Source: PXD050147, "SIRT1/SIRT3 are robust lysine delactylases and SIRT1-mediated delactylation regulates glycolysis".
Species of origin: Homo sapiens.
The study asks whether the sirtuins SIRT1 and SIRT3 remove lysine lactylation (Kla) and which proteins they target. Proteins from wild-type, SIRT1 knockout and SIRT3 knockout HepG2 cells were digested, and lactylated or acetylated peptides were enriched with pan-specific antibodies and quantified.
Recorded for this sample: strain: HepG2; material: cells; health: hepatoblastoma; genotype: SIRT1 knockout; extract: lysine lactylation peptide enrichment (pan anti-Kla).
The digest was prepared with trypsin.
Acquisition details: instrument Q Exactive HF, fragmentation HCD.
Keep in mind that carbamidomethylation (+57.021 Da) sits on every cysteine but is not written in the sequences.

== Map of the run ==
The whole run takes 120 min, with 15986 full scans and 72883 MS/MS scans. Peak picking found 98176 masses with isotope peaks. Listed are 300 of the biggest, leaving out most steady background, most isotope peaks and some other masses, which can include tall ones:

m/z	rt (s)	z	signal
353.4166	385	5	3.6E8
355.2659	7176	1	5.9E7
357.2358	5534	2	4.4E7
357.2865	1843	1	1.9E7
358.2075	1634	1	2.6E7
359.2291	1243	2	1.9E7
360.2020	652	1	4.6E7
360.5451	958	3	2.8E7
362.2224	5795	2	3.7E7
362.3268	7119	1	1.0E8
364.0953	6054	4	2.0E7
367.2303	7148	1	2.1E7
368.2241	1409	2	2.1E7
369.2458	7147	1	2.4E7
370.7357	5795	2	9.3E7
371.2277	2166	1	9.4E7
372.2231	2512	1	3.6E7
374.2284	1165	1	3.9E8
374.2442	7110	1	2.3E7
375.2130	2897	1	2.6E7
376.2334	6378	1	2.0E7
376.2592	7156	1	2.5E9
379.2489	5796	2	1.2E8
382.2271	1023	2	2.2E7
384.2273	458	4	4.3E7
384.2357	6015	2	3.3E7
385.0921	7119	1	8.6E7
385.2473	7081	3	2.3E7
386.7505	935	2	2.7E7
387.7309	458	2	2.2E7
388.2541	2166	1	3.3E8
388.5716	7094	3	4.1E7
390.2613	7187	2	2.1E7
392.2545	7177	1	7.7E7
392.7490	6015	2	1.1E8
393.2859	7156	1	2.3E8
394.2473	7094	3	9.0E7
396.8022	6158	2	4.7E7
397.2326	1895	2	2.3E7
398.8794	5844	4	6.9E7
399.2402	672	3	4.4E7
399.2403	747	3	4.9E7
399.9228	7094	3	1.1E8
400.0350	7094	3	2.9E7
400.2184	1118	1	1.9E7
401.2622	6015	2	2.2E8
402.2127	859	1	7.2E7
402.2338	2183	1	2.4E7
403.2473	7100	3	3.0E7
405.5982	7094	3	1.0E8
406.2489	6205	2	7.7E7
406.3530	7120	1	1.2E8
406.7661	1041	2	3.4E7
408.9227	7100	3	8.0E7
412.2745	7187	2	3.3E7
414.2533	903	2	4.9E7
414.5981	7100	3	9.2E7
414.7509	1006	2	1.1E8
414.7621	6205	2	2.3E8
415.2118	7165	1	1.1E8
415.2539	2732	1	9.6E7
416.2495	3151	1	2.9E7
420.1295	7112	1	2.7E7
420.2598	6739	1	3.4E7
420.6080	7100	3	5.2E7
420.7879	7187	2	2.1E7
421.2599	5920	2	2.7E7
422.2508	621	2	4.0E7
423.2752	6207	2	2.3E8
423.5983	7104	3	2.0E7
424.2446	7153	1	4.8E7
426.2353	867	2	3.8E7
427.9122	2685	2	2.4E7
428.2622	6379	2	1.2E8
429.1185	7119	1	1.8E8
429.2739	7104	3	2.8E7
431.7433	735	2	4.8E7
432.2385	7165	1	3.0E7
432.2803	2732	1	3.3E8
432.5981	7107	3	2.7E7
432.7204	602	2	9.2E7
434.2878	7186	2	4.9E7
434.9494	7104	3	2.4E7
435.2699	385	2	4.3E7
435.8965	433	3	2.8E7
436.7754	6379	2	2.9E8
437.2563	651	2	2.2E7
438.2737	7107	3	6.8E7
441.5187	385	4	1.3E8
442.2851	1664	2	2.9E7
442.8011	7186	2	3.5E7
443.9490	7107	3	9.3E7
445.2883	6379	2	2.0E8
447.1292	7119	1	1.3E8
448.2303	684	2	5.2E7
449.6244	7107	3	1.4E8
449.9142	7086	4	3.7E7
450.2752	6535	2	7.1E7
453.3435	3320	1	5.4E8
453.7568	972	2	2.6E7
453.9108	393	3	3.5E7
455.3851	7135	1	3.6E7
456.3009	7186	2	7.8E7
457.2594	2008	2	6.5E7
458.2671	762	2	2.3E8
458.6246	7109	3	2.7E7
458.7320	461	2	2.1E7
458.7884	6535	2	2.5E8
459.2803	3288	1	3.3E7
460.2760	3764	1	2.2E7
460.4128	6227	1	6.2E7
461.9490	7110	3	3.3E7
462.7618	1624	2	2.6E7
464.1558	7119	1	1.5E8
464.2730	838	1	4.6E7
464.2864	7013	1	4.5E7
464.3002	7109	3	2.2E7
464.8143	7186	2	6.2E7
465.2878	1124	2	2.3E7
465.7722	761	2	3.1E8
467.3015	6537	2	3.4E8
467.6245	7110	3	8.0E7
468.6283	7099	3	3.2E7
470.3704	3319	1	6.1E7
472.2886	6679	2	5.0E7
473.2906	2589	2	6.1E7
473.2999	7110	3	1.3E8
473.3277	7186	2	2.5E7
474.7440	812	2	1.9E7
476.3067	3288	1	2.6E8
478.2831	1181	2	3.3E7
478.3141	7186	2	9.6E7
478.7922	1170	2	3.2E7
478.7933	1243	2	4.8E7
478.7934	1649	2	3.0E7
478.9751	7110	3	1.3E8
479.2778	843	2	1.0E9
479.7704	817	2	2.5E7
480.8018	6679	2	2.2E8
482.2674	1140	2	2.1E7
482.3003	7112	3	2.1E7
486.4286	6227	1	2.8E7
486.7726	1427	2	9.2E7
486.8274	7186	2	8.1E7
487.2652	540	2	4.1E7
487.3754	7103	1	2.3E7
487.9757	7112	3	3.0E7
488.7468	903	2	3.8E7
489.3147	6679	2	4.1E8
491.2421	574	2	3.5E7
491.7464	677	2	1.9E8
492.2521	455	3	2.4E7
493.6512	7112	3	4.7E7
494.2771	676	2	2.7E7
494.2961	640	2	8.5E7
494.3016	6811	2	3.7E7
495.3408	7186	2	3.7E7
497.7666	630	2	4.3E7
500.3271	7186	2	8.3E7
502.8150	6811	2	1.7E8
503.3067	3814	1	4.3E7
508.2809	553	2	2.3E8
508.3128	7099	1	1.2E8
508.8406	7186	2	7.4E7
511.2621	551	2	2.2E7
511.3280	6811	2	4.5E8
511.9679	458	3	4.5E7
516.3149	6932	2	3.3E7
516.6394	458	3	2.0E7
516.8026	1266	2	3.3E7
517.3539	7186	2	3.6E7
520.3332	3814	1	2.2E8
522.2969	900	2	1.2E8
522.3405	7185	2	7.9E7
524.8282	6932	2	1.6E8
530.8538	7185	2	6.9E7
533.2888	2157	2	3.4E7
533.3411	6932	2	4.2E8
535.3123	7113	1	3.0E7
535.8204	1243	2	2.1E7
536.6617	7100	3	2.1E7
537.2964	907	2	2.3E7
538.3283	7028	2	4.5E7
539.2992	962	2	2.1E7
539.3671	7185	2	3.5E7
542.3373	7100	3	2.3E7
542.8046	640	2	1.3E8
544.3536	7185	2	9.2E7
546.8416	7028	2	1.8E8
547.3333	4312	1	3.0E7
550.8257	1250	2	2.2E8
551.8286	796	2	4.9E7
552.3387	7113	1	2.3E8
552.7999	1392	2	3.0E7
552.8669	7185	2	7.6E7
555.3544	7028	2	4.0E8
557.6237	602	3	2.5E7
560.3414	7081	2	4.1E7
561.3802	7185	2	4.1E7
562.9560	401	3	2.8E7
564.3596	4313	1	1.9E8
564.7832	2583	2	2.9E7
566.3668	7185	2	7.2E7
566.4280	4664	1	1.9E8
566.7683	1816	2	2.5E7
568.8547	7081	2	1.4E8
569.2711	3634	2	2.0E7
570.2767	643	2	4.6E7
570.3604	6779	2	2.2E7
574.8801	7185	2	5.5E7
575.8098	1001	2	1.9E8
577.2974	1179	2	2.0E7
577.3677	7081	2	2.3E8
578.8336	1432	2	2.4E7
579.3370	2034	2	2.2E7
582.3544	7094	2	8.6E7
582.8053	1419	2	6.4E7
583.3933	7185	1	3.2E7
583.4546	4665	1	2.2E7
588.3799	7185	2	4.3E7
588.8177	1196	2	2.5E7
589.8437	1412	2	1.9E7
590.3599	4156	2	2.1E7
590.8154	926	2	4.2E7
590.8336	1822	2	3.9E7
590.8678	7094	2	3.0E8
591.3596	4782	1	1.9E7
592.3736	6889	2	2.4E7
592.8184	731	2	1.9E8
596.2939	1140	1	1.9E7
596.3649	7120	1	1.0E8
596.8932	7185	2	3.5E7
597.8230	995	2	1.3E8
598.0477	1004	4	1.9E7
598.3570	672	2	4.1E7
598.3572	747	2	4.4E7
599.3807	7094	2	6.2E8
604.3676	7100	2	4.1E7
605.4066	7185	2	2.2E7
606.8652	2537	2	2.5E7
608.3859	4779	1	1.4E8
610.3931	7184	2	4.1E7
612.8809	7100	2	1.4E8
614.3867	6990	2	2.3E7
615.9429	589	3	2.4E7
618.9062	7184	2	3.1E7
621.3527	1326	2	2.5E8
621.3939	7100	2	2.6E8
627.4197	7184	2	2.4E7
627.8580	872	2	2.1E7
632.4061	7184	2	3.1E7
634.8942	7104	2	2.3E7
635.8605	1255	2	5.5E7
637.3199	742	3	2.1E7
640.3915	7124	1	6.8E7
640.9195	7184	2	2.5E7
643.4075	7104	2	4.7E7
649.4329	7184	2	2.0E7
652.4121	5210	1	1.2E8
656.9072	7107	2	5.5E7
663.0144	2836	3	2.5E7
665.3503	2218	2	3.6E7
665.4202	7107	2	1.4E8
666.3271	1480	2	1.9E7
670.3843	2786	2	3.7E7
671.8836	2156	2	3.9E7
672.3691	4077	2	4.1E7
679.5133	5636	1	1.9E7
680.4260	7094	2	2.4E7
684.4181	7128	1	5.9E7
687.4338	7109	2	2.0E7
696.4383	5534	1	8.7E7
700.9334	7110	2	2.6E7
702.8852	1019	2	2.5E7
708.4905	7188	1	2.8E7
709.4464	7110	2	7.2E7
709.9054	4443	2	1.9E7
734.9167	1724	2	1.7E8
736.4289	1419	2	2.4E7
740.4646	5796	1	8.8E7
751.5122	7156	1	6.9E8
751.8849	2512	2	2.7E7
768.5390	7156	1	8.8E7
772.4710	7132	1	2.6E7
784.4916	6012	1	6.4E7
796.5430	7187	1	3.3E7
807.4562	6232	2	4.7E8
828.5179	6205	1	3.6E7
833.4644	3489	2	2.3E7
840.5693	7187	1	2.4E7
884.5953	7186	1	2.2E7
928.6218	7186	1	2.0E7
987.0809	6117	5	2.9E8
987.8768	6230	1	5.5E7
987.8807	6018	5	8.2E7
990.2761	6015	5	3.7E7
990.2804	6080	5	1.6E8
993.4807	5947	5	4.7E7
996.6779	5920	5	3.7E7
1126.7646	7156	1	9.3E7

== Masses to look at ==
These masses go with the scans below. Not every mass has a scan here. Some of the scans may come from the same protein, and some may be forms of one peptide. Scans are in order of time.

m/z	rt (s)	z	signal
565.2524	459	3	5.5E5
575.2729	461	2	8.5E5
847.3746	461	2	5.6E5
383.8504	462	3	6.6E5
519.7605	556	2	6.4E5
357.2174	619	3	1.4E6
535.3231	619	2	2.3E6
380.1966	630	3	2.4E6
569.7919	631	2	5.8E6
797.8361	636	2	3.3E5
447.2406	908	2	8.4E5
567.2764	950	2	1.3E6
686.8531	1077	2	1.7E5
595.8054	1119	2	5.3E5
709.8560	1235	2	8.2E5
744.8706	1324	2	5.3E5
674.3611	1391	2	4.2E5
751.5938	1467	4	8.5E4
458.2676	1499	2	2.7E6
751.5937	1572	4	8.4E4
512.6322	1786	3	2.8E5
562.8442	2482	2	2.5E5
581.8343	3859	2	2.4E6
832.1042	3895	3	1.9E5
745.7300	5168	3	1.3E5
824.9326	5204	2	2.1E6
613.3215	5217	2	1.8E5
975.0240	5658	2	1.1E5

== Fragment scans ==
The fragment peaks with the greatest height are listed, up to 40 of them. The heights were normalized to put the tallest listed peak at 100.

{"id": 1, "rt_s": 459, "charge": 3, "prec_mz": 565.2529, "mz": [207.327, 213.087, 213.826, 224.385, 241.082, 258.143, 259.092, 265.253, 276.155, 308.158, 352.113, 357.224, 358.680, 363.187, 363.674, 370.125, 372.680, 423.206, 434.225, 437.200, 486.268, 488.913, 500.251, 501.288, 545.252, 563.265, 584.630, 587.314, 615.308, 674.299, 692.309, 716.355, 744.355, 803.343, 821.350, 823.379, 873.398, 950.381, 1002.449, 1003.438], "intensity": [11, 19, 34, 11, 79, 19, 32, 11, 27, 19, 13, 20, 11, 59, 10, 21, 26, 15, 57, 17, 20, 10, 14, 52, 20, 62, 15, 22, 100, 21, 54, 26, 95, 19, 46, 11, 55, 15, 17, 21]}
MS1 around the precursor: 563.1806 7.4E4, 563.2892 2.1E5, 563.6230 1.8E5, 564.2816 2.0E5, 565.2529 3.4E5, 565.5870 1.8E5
Possible peptides:
- K[Lactyl]REEEEEEEASEK (prob. 0.90)
Ion assignments:
internal EE-H2O 241.082
y2-H2O 258.143
internal EE 259.092
y2 276.155
b4(2+) 308.158
b2 357.224
y3 363.187
b5-H2O(2+) 363.674
b5(2+) 372.680
y4 434.225
b6(2+) 437.200
b3 486.268
y5-H2O 545.252
y5 563.265
a4 587.314
b4 615.308
y6-H2O 674.299
y6 692.309
a5 716.355
b5 744.355
y7-H2O 803.343
y7 821.350
b6 873.398
y8 950.381
b7 1002.449

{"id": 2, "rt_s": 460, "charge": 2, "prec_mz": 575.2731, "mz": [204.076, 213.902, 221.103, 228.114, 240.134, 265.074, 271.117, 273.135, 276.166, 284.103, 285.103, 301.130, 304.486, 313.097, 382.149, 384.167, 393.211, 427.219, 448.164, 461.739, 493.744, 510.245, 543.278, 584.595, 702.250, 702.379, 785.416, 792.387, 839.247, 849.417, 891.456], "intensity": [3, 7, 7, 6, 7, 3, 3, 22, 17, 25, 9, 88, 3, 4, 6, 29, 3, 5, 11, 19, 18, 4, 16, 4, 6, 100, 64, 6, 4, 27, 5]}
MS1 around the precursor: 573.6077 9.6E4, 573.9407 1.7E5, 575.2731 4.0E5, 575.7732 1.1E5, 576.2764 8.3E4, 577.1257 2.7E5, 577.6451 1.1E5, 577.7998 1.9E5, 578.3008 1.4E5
Possible peptides:
- YHM[Oxidation]PK[Lactyl]ETR (prob. 0.85)
Ion assignments:
a2 273.135
y2 276.166
internal HM[Oxidation] 285.103
b2 301.130
b3-CH4SO 384.167
internal PK[Lactyl]E 427.219
b3 448.164
y7-CH4SO(2+) 461.739
y7(2+) 493.744
y5 702.379
y6-CH4SO 785.416
y6 849.417

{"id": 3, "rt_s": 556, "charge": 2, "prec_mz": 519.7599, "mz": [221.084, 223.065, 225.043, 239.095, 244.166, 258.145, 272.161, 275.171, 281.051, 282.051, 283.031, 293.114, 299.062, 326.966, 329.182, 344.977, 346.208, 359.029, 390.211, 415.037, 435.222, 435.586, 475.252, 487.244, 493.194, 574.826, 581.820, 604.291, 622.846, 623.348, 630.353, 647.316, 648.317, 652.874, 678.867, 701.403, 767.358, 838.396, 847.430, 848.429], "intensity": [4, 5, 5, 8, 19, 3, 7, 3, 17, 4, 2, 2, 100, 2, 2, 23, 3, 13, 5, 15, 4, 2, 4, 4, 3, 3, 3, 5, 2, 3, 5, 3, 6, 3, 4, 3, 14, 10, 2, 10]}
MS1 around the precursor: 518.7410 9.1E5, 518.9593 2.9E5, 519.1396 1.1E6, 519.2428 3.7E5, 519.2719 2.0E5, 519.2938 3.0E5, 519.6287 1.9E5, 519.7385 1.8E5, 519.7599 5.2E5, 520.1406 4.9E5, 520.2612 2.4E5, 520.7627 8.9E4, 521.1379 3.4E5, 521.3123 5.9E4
Possible peptides:
- K[Lactyl]AYEEAQK (prob. 0.90)
Ion assignments:
a2 244.166
y2-NH3 258.145
b2 272.161
y2 275.171
y3-NH3 329.182
y3 346.208
b3 435.222
y4 475.252
internal AYEE 493.194
y5 604.291
y6 767.358
y7 838.396

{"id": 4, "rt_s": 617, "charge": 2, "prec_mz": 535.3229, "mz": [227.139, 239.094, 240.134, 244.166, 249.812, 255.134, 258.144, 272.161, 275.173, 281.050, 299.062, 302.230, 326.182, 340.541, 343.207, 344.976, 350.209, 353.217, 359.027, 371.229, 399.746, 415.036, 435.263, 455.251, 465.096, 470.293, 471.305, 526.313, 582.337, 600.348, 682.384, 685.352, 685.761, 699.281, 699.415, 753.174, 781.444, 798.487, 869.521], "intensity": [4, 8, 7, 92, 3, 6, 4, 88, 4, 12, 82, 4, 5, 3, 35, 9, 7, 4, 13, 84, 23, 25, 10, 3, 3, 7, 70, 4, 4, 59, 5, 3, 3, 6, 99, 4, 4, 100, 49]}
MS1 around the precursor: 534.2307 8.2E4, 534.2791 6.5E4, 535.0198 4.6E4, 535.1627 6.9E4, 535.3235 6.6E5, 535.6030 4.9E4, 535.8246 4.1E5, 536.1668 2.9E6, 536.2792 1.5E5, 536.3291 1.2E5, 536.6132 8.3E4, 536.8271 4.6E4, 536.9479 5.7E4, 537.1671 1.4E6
Possible peptides:
- K[Lactyl]AVVEKPAR (prob. 0.90)
Ion assignments:
b4-NH3(2+) 227.139
internal EK-H2O 240.134
a2 244.166
b2-NH3 255.134
internal EK 258.144
b2 272.161
y3-NH3 326.182
y3 343.207
y6(2+) 350.209
b3-H2O 353.217
b3 371.229
y7(2+) 399.746
y8(2+) 435.263
b4 470.293
y4 471.305
precursor-H2O(2+) 526.313
y5-H2O 582.337
y5 600.348
y6-NH3 682.384
y6 699.415
y7 798.487
y8 869.521

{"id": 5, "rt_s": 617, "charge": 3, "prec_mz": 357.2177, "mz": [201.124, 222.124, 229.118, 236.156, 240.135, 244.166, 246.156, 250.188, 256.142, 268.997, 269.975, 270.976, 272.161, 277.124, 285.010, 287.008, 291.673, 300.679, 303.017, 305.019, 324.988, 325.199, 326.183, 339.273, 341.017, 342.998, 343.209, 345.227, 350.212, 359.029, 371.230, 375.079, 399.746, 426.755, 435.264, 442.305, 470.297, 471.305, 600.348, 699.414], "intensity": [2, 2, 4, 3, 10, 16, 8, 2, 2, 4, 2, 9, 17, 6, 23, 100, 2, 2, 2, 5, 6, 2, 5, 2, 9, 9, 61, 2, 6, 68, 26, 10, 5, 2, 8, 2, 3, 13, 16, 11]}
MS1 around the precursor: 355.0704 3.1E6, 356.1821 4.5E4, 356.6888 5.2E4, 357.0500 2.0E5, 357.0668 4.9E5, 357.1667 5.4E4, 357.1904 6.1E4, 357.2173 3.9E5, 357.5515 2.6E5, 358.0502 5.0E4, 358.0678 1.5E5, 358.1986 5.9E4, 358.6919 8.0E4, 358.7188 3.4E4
The same neutral mass as scan 4, at another charge and at about the same time. Recurring here: that scan's b4, y3, y4, y5, y6, y6(2+), y7(2+) and y8(2+).
Possible peptides:
- K[Lactyl]AVVEKPAR (prob. 0.90)
Ion assignments:
internal VE-CO 201.124
internal VE 229.118
y4(2+) 236.156
a2 244.166
y2 246.156
b2 272.161
y5-H2O(2+) 291.673
y5(2+) 300.679
y3-H2O 325.199
y3-NH3 326.183
y3 343.209
y6(2+) 350.212
b3 371.230
y7(2+) 399.746
y8-NH3(2+) 426.755
y8(2+) 435.264
a4 442.305
b4 470.297
y4 471.305
y5 600.348
y6 699.414

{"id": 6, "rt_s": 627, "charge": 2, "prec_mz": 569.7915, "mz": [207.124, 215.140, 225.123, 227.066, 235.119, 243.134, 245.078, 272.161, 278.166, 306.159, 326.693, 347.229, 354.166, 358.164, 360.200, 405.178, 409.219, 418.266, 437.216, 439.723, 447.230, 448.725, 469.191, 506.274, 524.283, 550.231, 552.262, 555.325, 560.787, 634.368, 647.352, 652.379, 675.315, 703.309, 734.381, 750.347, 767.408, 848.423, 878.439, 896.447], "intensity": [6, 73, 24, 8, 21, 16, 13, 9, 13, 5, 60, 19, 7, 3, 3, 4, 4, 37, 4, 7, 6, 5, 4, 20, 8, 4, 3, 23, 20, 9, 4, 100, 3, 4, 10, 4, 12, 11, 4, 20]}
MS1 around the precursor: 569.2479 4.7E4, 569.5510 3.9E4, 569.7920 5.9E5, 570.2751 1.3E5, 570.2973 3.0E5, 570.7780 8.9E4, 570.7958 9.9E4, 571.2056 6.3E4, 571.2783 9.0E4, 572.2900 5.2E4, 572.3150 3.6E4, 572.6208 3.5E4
Possible peptides:
- ELEDPHAK[Lactyl]K (prob. 0.85)
- ELEDPHAKK[Lactyl] (prob. 0.05)
Ion assignments, taking the likeliest candidate:
internal PH-CO 207.124
a2 215.140
b2-H2O 225.123
internal ED-H2O 227.066
internal PH 235.119
b2 243.134
internal ED 245.078
internal AK[Lactyl] 272.161
y4(2+) 278.166
internal PHA 306.159
y5(2+) 326.693
y2 347.229
b3-H2O 354.166
internal LED 358.164
internal HAK[Lactyl] 409.219
y3 418.266
y7-H2O(2+) 439.723
y7(2+) 448.725
b4-H2O 469.191
internal PHAK[Lactyl] 506.274
y4 555.325
precursor-H2O(2+) 560.787
y5 652.379
b6-H2O 703.309
y6 767.408
y7-H2O 878.439
y7 896.447

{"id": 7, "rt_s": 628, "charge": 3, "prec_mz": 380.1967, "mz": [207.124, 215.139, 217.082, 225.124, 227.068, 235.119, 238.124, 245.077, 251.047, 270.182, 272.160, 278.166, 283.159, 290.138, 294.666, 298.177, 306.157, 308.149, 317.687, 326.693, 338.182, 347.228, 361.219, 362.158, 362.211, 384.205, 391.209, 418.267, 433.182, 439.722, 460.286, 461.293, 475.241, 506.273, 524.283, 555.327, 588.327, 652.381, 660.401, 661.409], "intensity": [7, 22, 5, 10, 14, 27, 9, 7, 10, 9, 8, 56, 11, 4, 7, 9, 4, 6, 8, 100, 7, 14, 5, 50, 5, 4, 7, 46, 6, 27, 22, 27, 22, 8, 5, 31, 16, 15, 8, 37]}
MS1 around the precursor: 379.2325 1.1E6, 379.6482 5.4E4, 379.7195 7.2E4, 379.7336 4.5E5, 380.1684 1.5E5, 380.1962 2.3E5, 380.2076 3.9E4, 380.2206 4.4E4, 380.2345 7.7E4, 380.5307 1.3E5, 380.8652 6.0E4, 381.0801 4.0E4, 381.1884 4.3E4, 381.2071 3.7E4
The same neutral mass as scan 6, in a different charge state and at about the same time. The peaks in common include scan 6's y2, y3, y4, y4(2+), y5 and y5(2+).
Possible peptides:
- ELEDPHAK[Lactyl]K (prob. 0.65)
- ELEDPHAKK[Lactyl] (prob. 0.25)
Ion assignments, taking the likeliest candidate:
internal PH-CO 207.124
a2 215.139
internal ED-CO 217.082
b2-H2O 225.124
internal ED-H2O 227.068
internal PH 235.119
internal ED 245.077
internal AK[Lactyl] 272.160
y4(2+) 278.166
internal PHA 306.157
y5(2+) 326.693
y2 347.228
y6(2+) 384.205
y3 418.267
y7-H2O(2+) 439.722
internal PHAK[Lactyl] 506.273
y4 555.327
y5 652.381

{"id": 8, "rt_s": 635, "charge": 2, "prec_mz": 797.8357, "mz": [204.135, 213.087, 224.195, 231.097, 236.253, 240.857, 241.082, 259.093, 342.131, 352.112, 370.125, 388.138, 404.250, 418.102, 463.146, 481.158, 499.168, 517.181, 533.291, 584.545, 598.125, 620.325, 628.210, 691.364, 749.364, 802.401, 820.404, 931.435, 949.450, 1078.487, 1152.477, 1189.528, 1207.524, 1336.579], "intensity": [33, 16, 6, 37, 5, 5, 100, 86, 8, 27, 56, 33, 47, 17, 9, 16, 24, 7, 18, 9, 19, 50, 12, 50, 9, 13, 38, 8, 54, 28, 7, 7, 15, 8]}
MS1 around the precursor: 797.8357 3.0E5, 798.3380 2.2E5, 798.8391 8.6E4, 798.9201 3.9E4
Possible peptides:
- EEEEEEEASEK[Lactyl]GK (prob. 0.90)
Ion assignments:
y2 204.135
a2 231.097
b2-H2O 241.082
b2 259.093
b3-H2O 370.125
b3 388.138
y3 404.250
b4-H2O 499.168
b4 517.181
y4 533.291
y5 620.325
b5-H2O 628.210
y6 691.364
y7-H2O 802.401
y7 820.404
y8-H2O 931.435
y8 949.450
y9 1078.487
y10-H2O 1189.528
y10 1207.524
y11 1336.579

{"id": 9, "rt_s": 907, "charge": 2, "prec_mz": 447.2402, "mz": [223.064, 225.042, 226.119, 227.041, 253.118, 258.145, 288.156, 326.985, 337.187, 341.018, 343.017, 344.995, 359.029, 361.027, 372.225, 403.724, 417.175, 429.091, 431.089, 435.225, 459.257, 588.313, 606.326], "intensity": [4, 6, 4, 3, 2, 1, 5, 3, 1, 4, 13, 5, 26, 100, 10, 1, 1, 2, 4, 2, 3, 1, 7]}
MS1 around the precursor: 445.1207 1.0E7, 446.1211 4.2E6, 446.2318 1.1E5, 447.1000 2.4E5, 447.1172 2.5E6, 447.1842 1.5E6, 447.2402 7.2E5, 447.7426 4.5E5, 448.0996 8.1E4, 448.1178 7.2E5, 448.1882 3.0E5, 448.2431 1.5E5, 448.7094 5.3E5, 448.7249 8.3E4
Possible peptides:
- SK[Lactyl]FSPQK (prob. 0.90)
Ion assignments:
b4-NH3(2+) 253.118
y2-NH3 258.145
b2 288.156
y3 372.225
y6(2+) 403.724
b3 435.225
y4 459.257
y5-H2O 588.313
y5 606.326

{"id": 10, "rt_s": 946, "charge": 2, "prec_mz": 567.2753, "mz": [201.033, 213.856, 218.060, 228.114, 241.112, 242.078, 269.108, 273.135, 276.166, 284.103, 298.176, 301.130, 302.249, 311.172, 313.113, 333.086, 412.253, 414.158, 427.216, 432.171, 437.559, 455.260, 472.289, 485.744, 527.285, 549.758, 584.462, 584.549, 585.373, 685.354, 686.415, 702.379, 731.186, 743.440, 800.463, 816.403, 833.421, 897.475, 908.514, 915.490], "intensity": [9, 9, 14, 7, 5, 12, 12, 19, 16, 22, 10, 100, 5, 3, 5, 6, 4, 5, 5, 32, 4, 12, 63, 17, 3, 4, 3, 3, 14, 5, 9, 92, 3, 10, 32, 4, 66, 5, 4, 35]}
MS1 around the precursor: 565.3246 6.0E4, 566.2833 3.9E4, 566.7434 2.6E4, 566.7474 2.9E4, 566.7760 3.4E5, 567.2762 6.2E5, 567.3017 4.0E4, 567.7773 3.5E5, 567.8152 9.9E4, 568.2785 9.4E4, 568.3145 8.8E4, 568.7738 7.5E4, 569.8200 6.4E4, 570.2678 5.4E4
Relative to scan 2, this peptide measures about 16.00 Da lighter. Recurring here: scan 2's b2, y2 and y5. Moved by the same mass, divided by the ion's charge: scan 2's b3 to 432.171, y6 to 833.421, y7(2+) to 485.744.
Possible peptides:
- YHMPK[Lactyl]ETR (prob. 0.85)
Ion assignments:
internal HM-CO 241.112
internal HM 269.108
a2 273.135
y2 276.166
internal PK[Lactyl] 298.176
b2 301.130
b3-H2O 414.158
internal PK[Lactyl]E 427.216
b3 432.171
y7(2+) 485.744
y5-NH3 685.354
y5 702.379
y6 833.421

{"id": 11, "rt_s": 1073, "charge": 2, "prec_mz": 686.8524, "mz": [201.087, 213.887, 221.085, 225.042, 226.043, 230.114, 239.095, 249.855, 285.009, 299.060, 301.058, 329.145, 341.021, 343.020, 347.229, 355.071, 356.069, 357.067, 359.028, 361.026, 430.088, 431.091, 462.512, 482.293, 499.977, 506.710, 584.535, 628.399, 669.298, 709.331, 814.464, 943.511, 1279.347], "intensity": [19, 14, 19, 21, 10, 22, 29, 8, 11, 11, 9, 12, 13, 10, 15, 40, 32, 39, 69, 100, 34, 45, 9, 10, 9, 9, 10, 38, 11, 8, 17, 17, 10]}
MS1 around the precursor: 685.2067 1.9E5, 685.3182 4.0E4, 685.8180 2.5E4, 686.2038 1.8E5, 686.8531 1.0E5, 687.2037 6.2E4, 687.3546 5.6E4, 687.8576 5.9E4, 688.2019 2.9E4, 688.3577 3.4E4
Possible peptides:
- AETQEGEPIAK[Lactyl]K (prob. 0.30)
- AETQEGEPIAKK[Lactyl] (prob. 0.05)
Ion assignments, taking the likeliest candidate:
b2 201.087
y2 347.229
y5 628.399
y7 814.464
y8 943.511

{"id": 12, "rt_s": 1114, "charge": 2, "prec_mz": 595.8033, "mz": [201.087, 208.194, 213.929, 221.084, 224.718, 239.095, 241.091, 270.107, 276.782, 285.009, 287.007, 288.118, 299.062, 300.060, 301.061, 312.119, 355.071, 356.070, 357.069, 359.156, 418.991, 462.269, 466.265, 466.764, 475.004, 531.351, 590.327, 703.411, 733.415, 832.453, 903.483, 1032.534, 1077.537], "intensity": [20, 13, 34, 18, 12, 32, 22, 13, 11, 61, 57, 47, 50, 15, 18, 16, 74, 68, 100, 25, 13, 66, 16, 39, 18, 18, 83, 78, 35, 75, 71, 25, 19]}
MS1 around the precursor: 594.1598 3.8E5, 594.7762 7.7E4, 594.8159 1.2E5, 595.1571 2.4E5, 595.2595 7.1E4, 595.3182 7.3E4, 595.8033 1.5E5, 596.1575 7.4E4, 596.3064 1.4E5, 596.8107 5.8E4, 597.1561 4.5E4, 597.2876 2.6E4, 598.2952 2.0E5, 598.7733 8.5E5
Possible peptides:
- SAEAELQSK[Lactyl]R (prob. 0.75)
Ion assignments:
b3-H2O 270.107
b3 288.118
b4 359.156
y3 462.269
y4 590.327
y5 703.411
y6 832.453
y7 903.483
y8 1032.534

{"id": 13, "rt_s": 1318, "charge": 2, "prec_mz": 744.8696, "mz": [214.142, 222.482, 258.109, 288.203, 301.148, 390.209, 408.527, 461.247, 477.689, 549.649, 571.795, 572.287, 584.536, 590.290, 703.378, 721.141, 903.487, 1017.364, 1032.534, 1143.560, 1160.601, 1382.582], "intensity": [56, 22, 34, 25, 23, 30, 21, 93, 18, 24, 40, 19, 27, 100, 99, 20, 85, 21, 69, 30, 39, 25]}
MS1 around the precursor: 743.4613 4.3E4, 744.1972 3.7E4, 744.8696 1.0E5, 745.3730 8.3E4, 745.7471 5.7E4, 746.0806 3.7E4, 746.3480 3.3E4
Possible peptides:
- AAGEQEK[Lactyl]LEATNR (prob. 0.90)
Ion assignments:
internal EQ 258.109
y3 390.209
y4 461.247
y9-H2O(2+) 571.795
y5-H2O 572.287
y5 590.290
y6 703.378
y7 903.487
y8 1032.534
y9-NH3 1143.560
y9 1160.601

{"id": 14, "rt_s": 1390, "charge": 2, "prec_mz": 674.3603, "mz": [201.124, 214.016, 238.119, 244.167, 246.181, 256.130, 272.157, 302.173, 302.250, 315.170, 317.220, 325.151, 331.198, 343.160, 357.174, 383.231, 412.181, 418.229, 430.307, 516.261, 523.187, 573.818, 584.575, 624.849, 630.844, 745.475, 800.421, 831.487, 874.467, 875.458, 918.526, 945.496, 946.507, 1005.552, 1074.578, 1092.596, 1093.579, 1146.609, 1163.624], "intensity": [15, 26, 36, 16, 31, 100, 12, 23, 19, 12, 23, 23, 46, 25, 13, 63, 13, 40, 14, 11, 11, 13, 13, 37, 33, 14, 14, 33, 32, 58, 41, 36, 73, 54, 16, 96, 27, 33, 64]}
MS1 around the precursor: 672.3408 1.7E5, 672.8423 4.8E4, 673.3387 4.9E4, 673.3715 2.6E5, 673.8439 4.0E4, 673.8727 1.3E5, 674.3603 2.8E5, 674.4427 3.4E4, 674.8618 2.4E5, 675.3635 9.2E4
Possible peptides:
- SPASSSSK[Lactyl]NLAVK (prob. 0.90)
Ion assignments:
b3-H2O 238.119
y2 246.181
b3 256.130
y3 317.220
b4-H2O 325.151
b4 343.160
b5-H2O 412.181
y4 430.307
b10(2+) 516.261
y12(2+) 630.844
y7 831.487
y8 918.526
y9 1005.552
y10-H2O 1074.578
y10 1092.596
y11-NH3 1146.609
y11 1163.624

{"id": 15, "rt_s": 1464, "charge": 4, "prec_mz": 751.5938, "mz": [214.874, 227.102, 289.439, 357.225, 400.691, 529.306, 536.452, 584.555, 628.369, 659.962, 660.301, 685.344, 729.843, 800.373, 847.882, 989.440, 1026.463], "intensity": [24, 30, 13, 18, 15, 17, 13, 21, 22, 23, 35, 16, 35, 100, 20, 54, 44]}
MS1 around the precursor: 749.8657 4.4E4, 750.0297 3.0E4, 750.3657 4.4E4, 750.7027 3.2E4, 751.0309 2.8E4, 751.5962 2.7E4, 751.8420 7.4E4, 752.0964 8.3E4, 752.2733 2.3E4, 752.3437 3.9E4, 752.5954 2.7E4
Possible peptides:
- K[Lactyl]RPACDPEPGESGSSSDEGCTVVRPEK (prob. 0.40)
Ion assignments:
internal PE 227.102
b2 357.225
b6(2+) 400.691
y4 529.306
y5 628.369
y19(3+) 659.962
y19(3+) M+1 660.301
b5 685.344
b6 800.373
y16(2+) 847.882
y19(2+) 989.440
b8 1026.463

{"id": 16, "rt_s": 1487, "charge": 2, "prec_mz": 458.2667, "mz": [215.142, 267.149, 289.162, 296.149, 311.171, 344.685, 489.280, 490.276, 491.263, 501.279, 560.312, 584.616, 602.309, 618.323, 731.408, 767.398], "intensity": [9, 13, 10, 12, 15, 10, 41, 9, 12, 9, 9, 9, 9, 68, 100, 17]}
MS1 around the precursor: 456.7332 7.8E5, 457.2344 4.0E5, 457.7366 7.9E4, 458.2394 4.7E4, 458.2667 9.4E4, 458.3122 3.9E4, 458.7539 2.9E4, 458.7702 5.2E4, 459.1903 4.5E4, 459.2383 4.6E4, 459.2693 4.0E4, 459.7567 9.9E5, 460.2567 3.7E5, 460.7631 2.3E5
Possible peptides:
- ALLEK[Lactyl]NR (prob. 0.90)
Ion assignments:
y2 289.162
y3 489.280
y4 618.323
y5 731.408

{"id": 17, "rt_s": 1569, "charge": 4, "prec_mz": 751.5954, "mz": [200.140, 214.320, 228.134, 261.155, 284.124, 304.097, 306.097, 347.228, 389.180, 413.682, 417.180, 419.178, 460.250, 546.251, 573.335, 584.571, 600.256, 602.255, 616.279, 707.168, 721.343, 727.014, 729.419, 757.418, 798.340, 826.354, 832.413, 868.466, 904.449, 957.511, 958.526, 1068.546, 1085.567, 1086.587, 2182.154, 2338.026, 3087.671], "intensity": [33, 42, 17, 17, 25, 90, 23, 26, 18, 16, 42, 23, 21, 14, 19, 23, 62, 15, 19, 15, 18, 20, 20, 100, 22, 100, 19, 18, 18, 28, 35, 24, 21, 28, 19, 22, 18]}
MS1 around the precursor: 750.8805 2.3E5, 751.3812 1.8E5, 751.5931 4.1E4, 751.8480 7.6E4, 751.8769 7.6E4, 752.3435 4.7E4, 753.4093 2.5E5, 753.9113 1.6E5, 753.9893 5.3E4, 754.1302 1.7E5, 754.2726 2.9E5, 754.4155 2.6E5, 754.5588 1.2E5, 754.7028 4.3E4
Possible peptides:
- RPACDPEPGESGSSSDEGCTVVRPEK[Lactyl]K (prob. 0.35)
Ion assignments:
internal EPG 284.124
y2 347.228
b7(2+) 413.682
y4 573.335
b5 600.256
y5 729.419
b7 826.354
y14(2+) 832.413

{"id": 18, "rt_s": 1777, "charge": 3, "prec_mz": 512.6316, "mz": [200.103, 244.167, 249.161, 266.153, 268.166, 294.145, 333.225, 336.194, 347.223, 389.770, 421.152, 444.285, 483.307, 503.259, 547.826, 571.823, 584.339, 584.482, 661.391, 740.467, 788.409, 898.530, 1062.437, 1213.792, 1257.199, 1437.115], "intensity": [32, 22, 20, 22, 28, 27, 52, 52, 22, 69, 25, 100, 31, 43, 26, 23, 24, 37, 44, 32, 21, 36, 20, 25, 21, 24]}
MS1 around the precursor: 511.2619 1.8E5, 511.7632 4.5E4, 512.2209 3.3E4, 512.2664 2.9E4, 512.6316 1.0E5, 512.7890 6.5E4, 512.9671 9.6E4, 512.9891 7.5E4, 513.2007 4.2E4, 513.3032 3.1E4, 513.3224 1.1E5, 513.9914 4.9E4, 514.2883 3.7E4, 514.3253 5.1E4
Possible peptides:
- AQLEPVASPAKK[Lactyl]PK (prob. 0.35)
- AQLEPVASPAK[Lactyl]KPK (prob. 0.05)
Ion assignments, taking the likeliest candidate:
b2 200.103
y2 244.167
internal PVA 268.166
y3 444.285
y10(2+) 547.826
y6 740.467
y8 898.530

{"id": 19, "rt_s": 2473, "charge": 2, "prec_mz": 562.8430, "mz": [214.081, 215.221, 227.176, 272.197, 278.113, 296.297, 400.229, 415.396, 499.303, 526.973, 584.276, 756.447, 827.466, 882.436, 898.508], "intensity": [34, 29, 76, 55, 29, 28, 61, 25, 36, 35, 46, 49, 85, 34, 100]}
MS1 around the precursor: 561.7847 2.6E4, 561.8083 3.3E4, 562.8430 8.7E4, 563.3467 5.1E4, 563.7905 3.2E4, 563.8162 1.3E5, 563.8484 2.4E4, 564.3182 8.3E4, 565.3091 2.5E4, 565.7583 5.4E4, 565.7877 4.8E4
Possible peptides:
- LLAAGK[Lactyl]VPQR (prob. 0.90)
Ion assignments:
b2 227.176
y3 400.229
y4 499.303
y6 756.447
y7 827.466
y8 898.508

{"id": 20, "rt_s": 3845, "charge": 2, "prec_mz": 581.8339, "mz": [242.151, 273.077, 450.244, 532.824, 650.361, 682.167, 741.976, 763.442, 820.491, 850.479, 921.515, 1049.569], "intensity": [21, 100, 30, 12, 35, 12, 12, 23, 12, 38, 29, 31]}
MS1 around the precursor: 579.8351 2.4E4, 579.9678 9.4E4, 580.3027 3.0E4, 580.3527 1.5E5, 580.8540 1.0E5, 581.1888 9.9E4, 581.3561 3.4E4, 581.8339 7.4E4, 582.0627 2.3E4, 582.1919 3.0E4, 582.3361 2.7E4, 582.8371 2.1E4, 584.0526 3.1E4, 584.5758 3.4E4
Possible peptides:
- LGAASLK[Lactyl]FGAR (prob. 0.90)
Ion assignments:
b3 242.151
y4 450.244
y5 650.361
y6 763.442
y7 850.479
y8 921.515
y10 1049.569

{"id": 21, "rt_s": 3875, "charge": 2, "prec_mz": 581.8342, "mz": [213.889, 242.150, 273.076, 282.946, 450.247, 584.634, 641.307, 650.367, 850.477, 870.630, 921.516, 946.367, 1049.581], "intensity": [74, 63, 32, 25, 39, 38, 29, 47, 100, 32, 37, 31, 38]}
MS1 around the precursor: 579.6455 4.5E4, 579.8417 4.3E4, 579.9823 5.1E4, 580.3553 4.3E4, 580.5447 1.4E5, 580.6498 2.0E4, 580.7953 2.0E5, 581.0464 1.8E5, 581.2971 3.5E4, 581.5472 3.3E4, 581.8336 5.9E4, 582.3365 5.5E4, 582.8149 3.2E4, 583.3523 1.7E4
The same precursor as scan 20. The peaks in common include that scan's b3, y4, y5, y7, y8 and y10.
Possible peptides:
- LGAASLK[Lactyl]FGAR (prob. 0.90)
Ion assignments:
b3 242.150
y4 450.247
y5 650.367
y7 850.477
y8 921.516
y10 1049.581

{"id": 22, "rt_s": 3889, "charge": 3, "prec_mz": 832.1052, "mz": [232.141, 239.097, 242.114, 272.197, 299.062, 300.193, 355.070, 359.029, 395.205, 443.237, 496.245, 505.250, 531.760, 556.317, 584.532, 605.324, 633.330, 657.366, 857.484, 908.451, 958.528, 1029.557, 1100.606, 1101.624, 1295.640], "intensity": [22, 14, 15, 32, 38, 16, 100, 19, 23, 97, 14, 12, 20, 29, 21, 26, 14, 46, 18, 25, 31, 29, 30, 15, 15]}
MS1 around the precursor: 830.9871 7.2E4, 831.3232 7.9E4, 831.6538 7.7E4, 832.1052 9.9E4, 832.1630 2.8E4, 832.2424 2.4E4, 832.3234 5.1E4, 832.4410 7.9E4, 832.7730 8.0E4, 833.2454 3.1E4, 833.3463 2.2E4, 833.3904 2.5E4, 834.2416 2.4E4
Possible peptides:
- AALAHSEEVTASQVAATK[Lactyl]TLPNGR (prob. 0.40)
Ion assignments:
y2 232.141
y4 443.237
b10-H2O(2+) 496.245
b10(2+) 505.250
b11-H2O(2+) 531.760
y5 556.317
y6 657.366
y7 857.484
b9 908.451
y8 958.528
y9 1029.557
y10 1100.606
b13 1295.640

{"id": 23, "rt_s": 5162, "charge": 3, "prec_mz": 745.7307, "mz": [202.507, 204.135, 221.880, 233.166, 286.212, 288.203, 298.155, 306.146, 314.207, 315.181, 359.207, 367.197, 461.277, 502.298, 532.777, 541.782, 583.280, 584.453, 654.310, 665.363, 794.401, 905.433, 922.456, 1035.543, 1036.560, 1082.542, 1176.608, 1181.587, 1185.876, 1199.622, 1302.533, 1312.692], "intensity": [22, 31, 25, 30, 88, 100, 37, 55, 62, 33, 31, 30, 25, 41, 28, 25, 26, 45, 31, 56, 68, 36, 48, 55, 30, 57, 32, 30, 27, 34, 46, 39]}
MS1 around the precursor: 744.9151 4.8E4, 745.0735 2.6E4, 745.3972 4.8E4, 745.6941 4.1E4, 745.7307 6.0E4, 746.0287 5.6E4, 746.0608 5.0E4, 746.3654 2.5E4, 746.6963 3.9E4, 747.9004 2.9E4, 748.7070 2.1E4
Possible peptides:
- KPK[Lactyl]VQSGSESVIQEYVDLR as its M+1 isotope (prob. 0.25)
- K[Lactyl]PKVQSGSESVIQEYVDLR as its M+1 isotope (prob. 0.15)
Ion assignments, taking the likeliest candidate:
y2 288.203
y4 502.298
b10-H2O(2+) 541.782
y5 665.363
y6 794.401
y7-NH3 905.433
y7 922.456
y8 1035.543
b10-H2O 1082.542
b11 1199.622
b12 1312.692

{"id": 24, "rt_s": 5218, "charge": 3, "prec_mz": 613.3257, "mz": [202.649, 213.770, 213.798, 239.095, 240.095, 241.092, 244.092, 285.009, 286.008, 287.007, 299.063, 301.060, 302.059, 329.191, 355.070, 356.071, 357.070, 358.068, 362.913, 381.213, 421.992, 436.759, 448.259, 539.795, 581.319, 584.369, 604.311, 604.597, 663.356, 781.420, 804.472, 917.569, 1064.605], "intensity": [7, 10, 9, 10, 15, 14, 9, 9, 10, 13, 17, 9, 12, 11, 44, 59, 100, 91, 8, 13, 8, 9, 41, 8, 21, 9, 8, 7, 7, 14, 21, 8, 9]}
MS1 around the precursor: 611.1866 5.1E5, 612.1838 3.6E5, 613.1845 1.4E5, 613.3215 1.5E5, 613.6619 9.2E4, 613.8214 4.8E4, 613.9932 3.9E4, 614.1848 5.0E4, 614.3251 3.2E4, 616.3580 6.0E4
Possible peptides:
- AVDQVCTFLFK[Lactyl]KPGR (prob. 0.20)
- AVDQVCTFLFKK[Lactyl]PGR (prob. 0.15)
Ion assignments, taking the likeliest candidate:
y3 329.191
y10(2+) 663.356
y6 804.472
y7 917.569
y8 1064.605

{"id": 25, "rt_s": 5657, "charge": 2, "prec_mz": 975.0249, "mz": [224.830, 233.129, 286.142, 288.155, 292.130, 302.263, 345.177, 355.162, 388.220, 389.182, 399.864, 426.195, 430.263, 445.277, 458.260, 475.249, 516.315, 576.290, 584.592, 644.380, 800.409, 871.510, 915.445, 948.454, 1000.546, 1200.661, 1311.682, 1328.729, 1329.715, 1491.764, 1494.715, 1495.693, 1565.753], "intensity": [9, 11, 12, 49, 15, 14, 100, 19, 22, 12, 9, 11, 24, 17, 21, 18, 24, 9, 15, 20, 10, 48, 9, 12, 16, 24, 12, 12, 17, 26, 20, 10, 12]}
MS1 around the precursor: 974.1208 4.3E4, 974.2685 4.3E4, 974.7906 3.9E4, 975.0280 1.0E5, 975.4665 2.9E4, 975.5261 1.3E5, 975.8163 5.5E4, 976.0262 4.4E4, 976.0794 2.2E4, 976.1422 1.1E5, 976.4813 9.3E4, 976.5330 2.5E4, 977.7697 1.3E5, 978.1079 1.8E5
Possible peptides:
- SK[Lactyl]GIYQSLEGAVQAGQLK (prob. 0.75)
Ion assignments:
b2 288.155
internal YQ 292.130
b3 345.177
a4 430.263
y4 445.277
b4 458.260
y5 516.315
y6 644.380
y9 871.510
y10 1000.546
y12 1200.661
y13-NH3 1311.682
y13 1328.729
y14 1491.764

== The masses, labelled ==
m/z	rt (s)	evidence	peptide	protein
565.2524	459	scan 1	K[Lactyl]REEEEEEEASEK	DHX16
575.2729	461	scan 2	YHM[Oxidation]PK[Lactyl]ETR	DHX16
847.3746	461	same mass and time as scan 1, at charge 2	K[Lactyl]REEEEEEEASEK	DHX16
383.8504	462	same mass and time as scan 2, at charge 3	YHM[Oxidation]PK[Lactyl]ETR	DHX16
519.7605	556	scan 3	K[Lactyl]AYEEAQK	DHX16
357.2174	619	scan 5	K[Lactyl]AVVEKPAR	DHX16
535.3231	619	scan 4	K[Lactyl]AVVEKPAR	DHX16
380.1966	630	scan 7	ELEDPHAK[Lactyl]K (site uncertain)	DHX16
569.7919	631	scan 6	ELEDPHAK[Lactyl]K (site uncertain)	DHX16
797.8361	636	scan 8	EEEEEEEASEK[Lactyl]GK	DHX16
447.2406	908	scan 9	SK[Lactyl]FSPQK	RAD18
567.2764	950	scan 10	YHMPK[Lactyl]ETR	DHX16
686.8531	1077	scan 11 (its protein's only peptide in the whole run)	AETQEGEPIAK[Lactyl]K (only a guess)	PPIE, if the peptide is right (rests on one peptide)
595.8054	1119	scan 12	SAEAELQSK[Lactyl]R (uncertain)	PLEC, if the peptide is right
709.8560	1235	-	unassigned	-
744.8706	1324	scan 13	AAGEQEK[Lactyl]LEATNR	DHX16
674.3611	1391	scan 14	SPASSSSK[Lactyl]NLAVK	RAD18
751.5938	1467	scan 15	K[Lactyl]RPACDPEPGESGSSSDEGCTVVRPEK (only a guess)	RNF113A, if the peptide is right
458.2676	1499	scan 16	ALLEK[Lactyl]NR	DHX16 (or a close relative)
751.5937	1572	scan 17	RPACDPEPGESGSSSDEGCTVVRPEK[Lactyl]K (only a guess)	RNF113A, if the peptide is right
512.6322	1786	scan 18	AQLEPVASPAKK[Lactyl]PK (only a guess)	PLEC, if the peptide is right
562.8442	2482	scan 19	LLAAGK[Lactyl]VPQR	PLEC
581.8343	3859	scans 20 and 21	LGAASLK[Lactyl]FGAR	DHX16
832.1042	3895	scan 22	AALAHSEEVTASQVAATK[Lactyl]TLPNGR (only a guess)	PLEC, if the peptide is right
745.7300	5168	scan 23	KPK[Lactyl]VQSGSESVIQEYVDLR as its M+1 isotope (only a guess)	PLEC, if the peptide is right
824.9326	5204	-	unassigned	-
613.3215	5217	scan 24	AVDQVCTFLFK[Lactyl]KPGR (only a guess)	RNF113A, if the peptide is right
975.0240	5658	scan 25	SK[Lactyl]GIYQSLEGAVQAGQLK (uncertain)	PLEC, if the peptide is right

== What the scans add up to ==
- Scans 1, 2, 3, 4, 5, 6, 7, 8, 10, 13, 16, 20 and 21: 9 peptides of Pre-mRNA-splicing factor ATP-dependent RNA helicase DHX16 (DHX16, O60231). These scans cover residues 73-81, 89-95, 131-145, 203-210, 285-305, 334-344 and 1020-1028 of its 1041 residues. 1 of the peptides could also come from a close relative.
- Scans 9 and 14: 2 peptides of E3 ubiquitin-protein ligase RAD18 (RAD18, Q9NS91). These scans cover residues 103-115 and 155-161 of its 495 residues.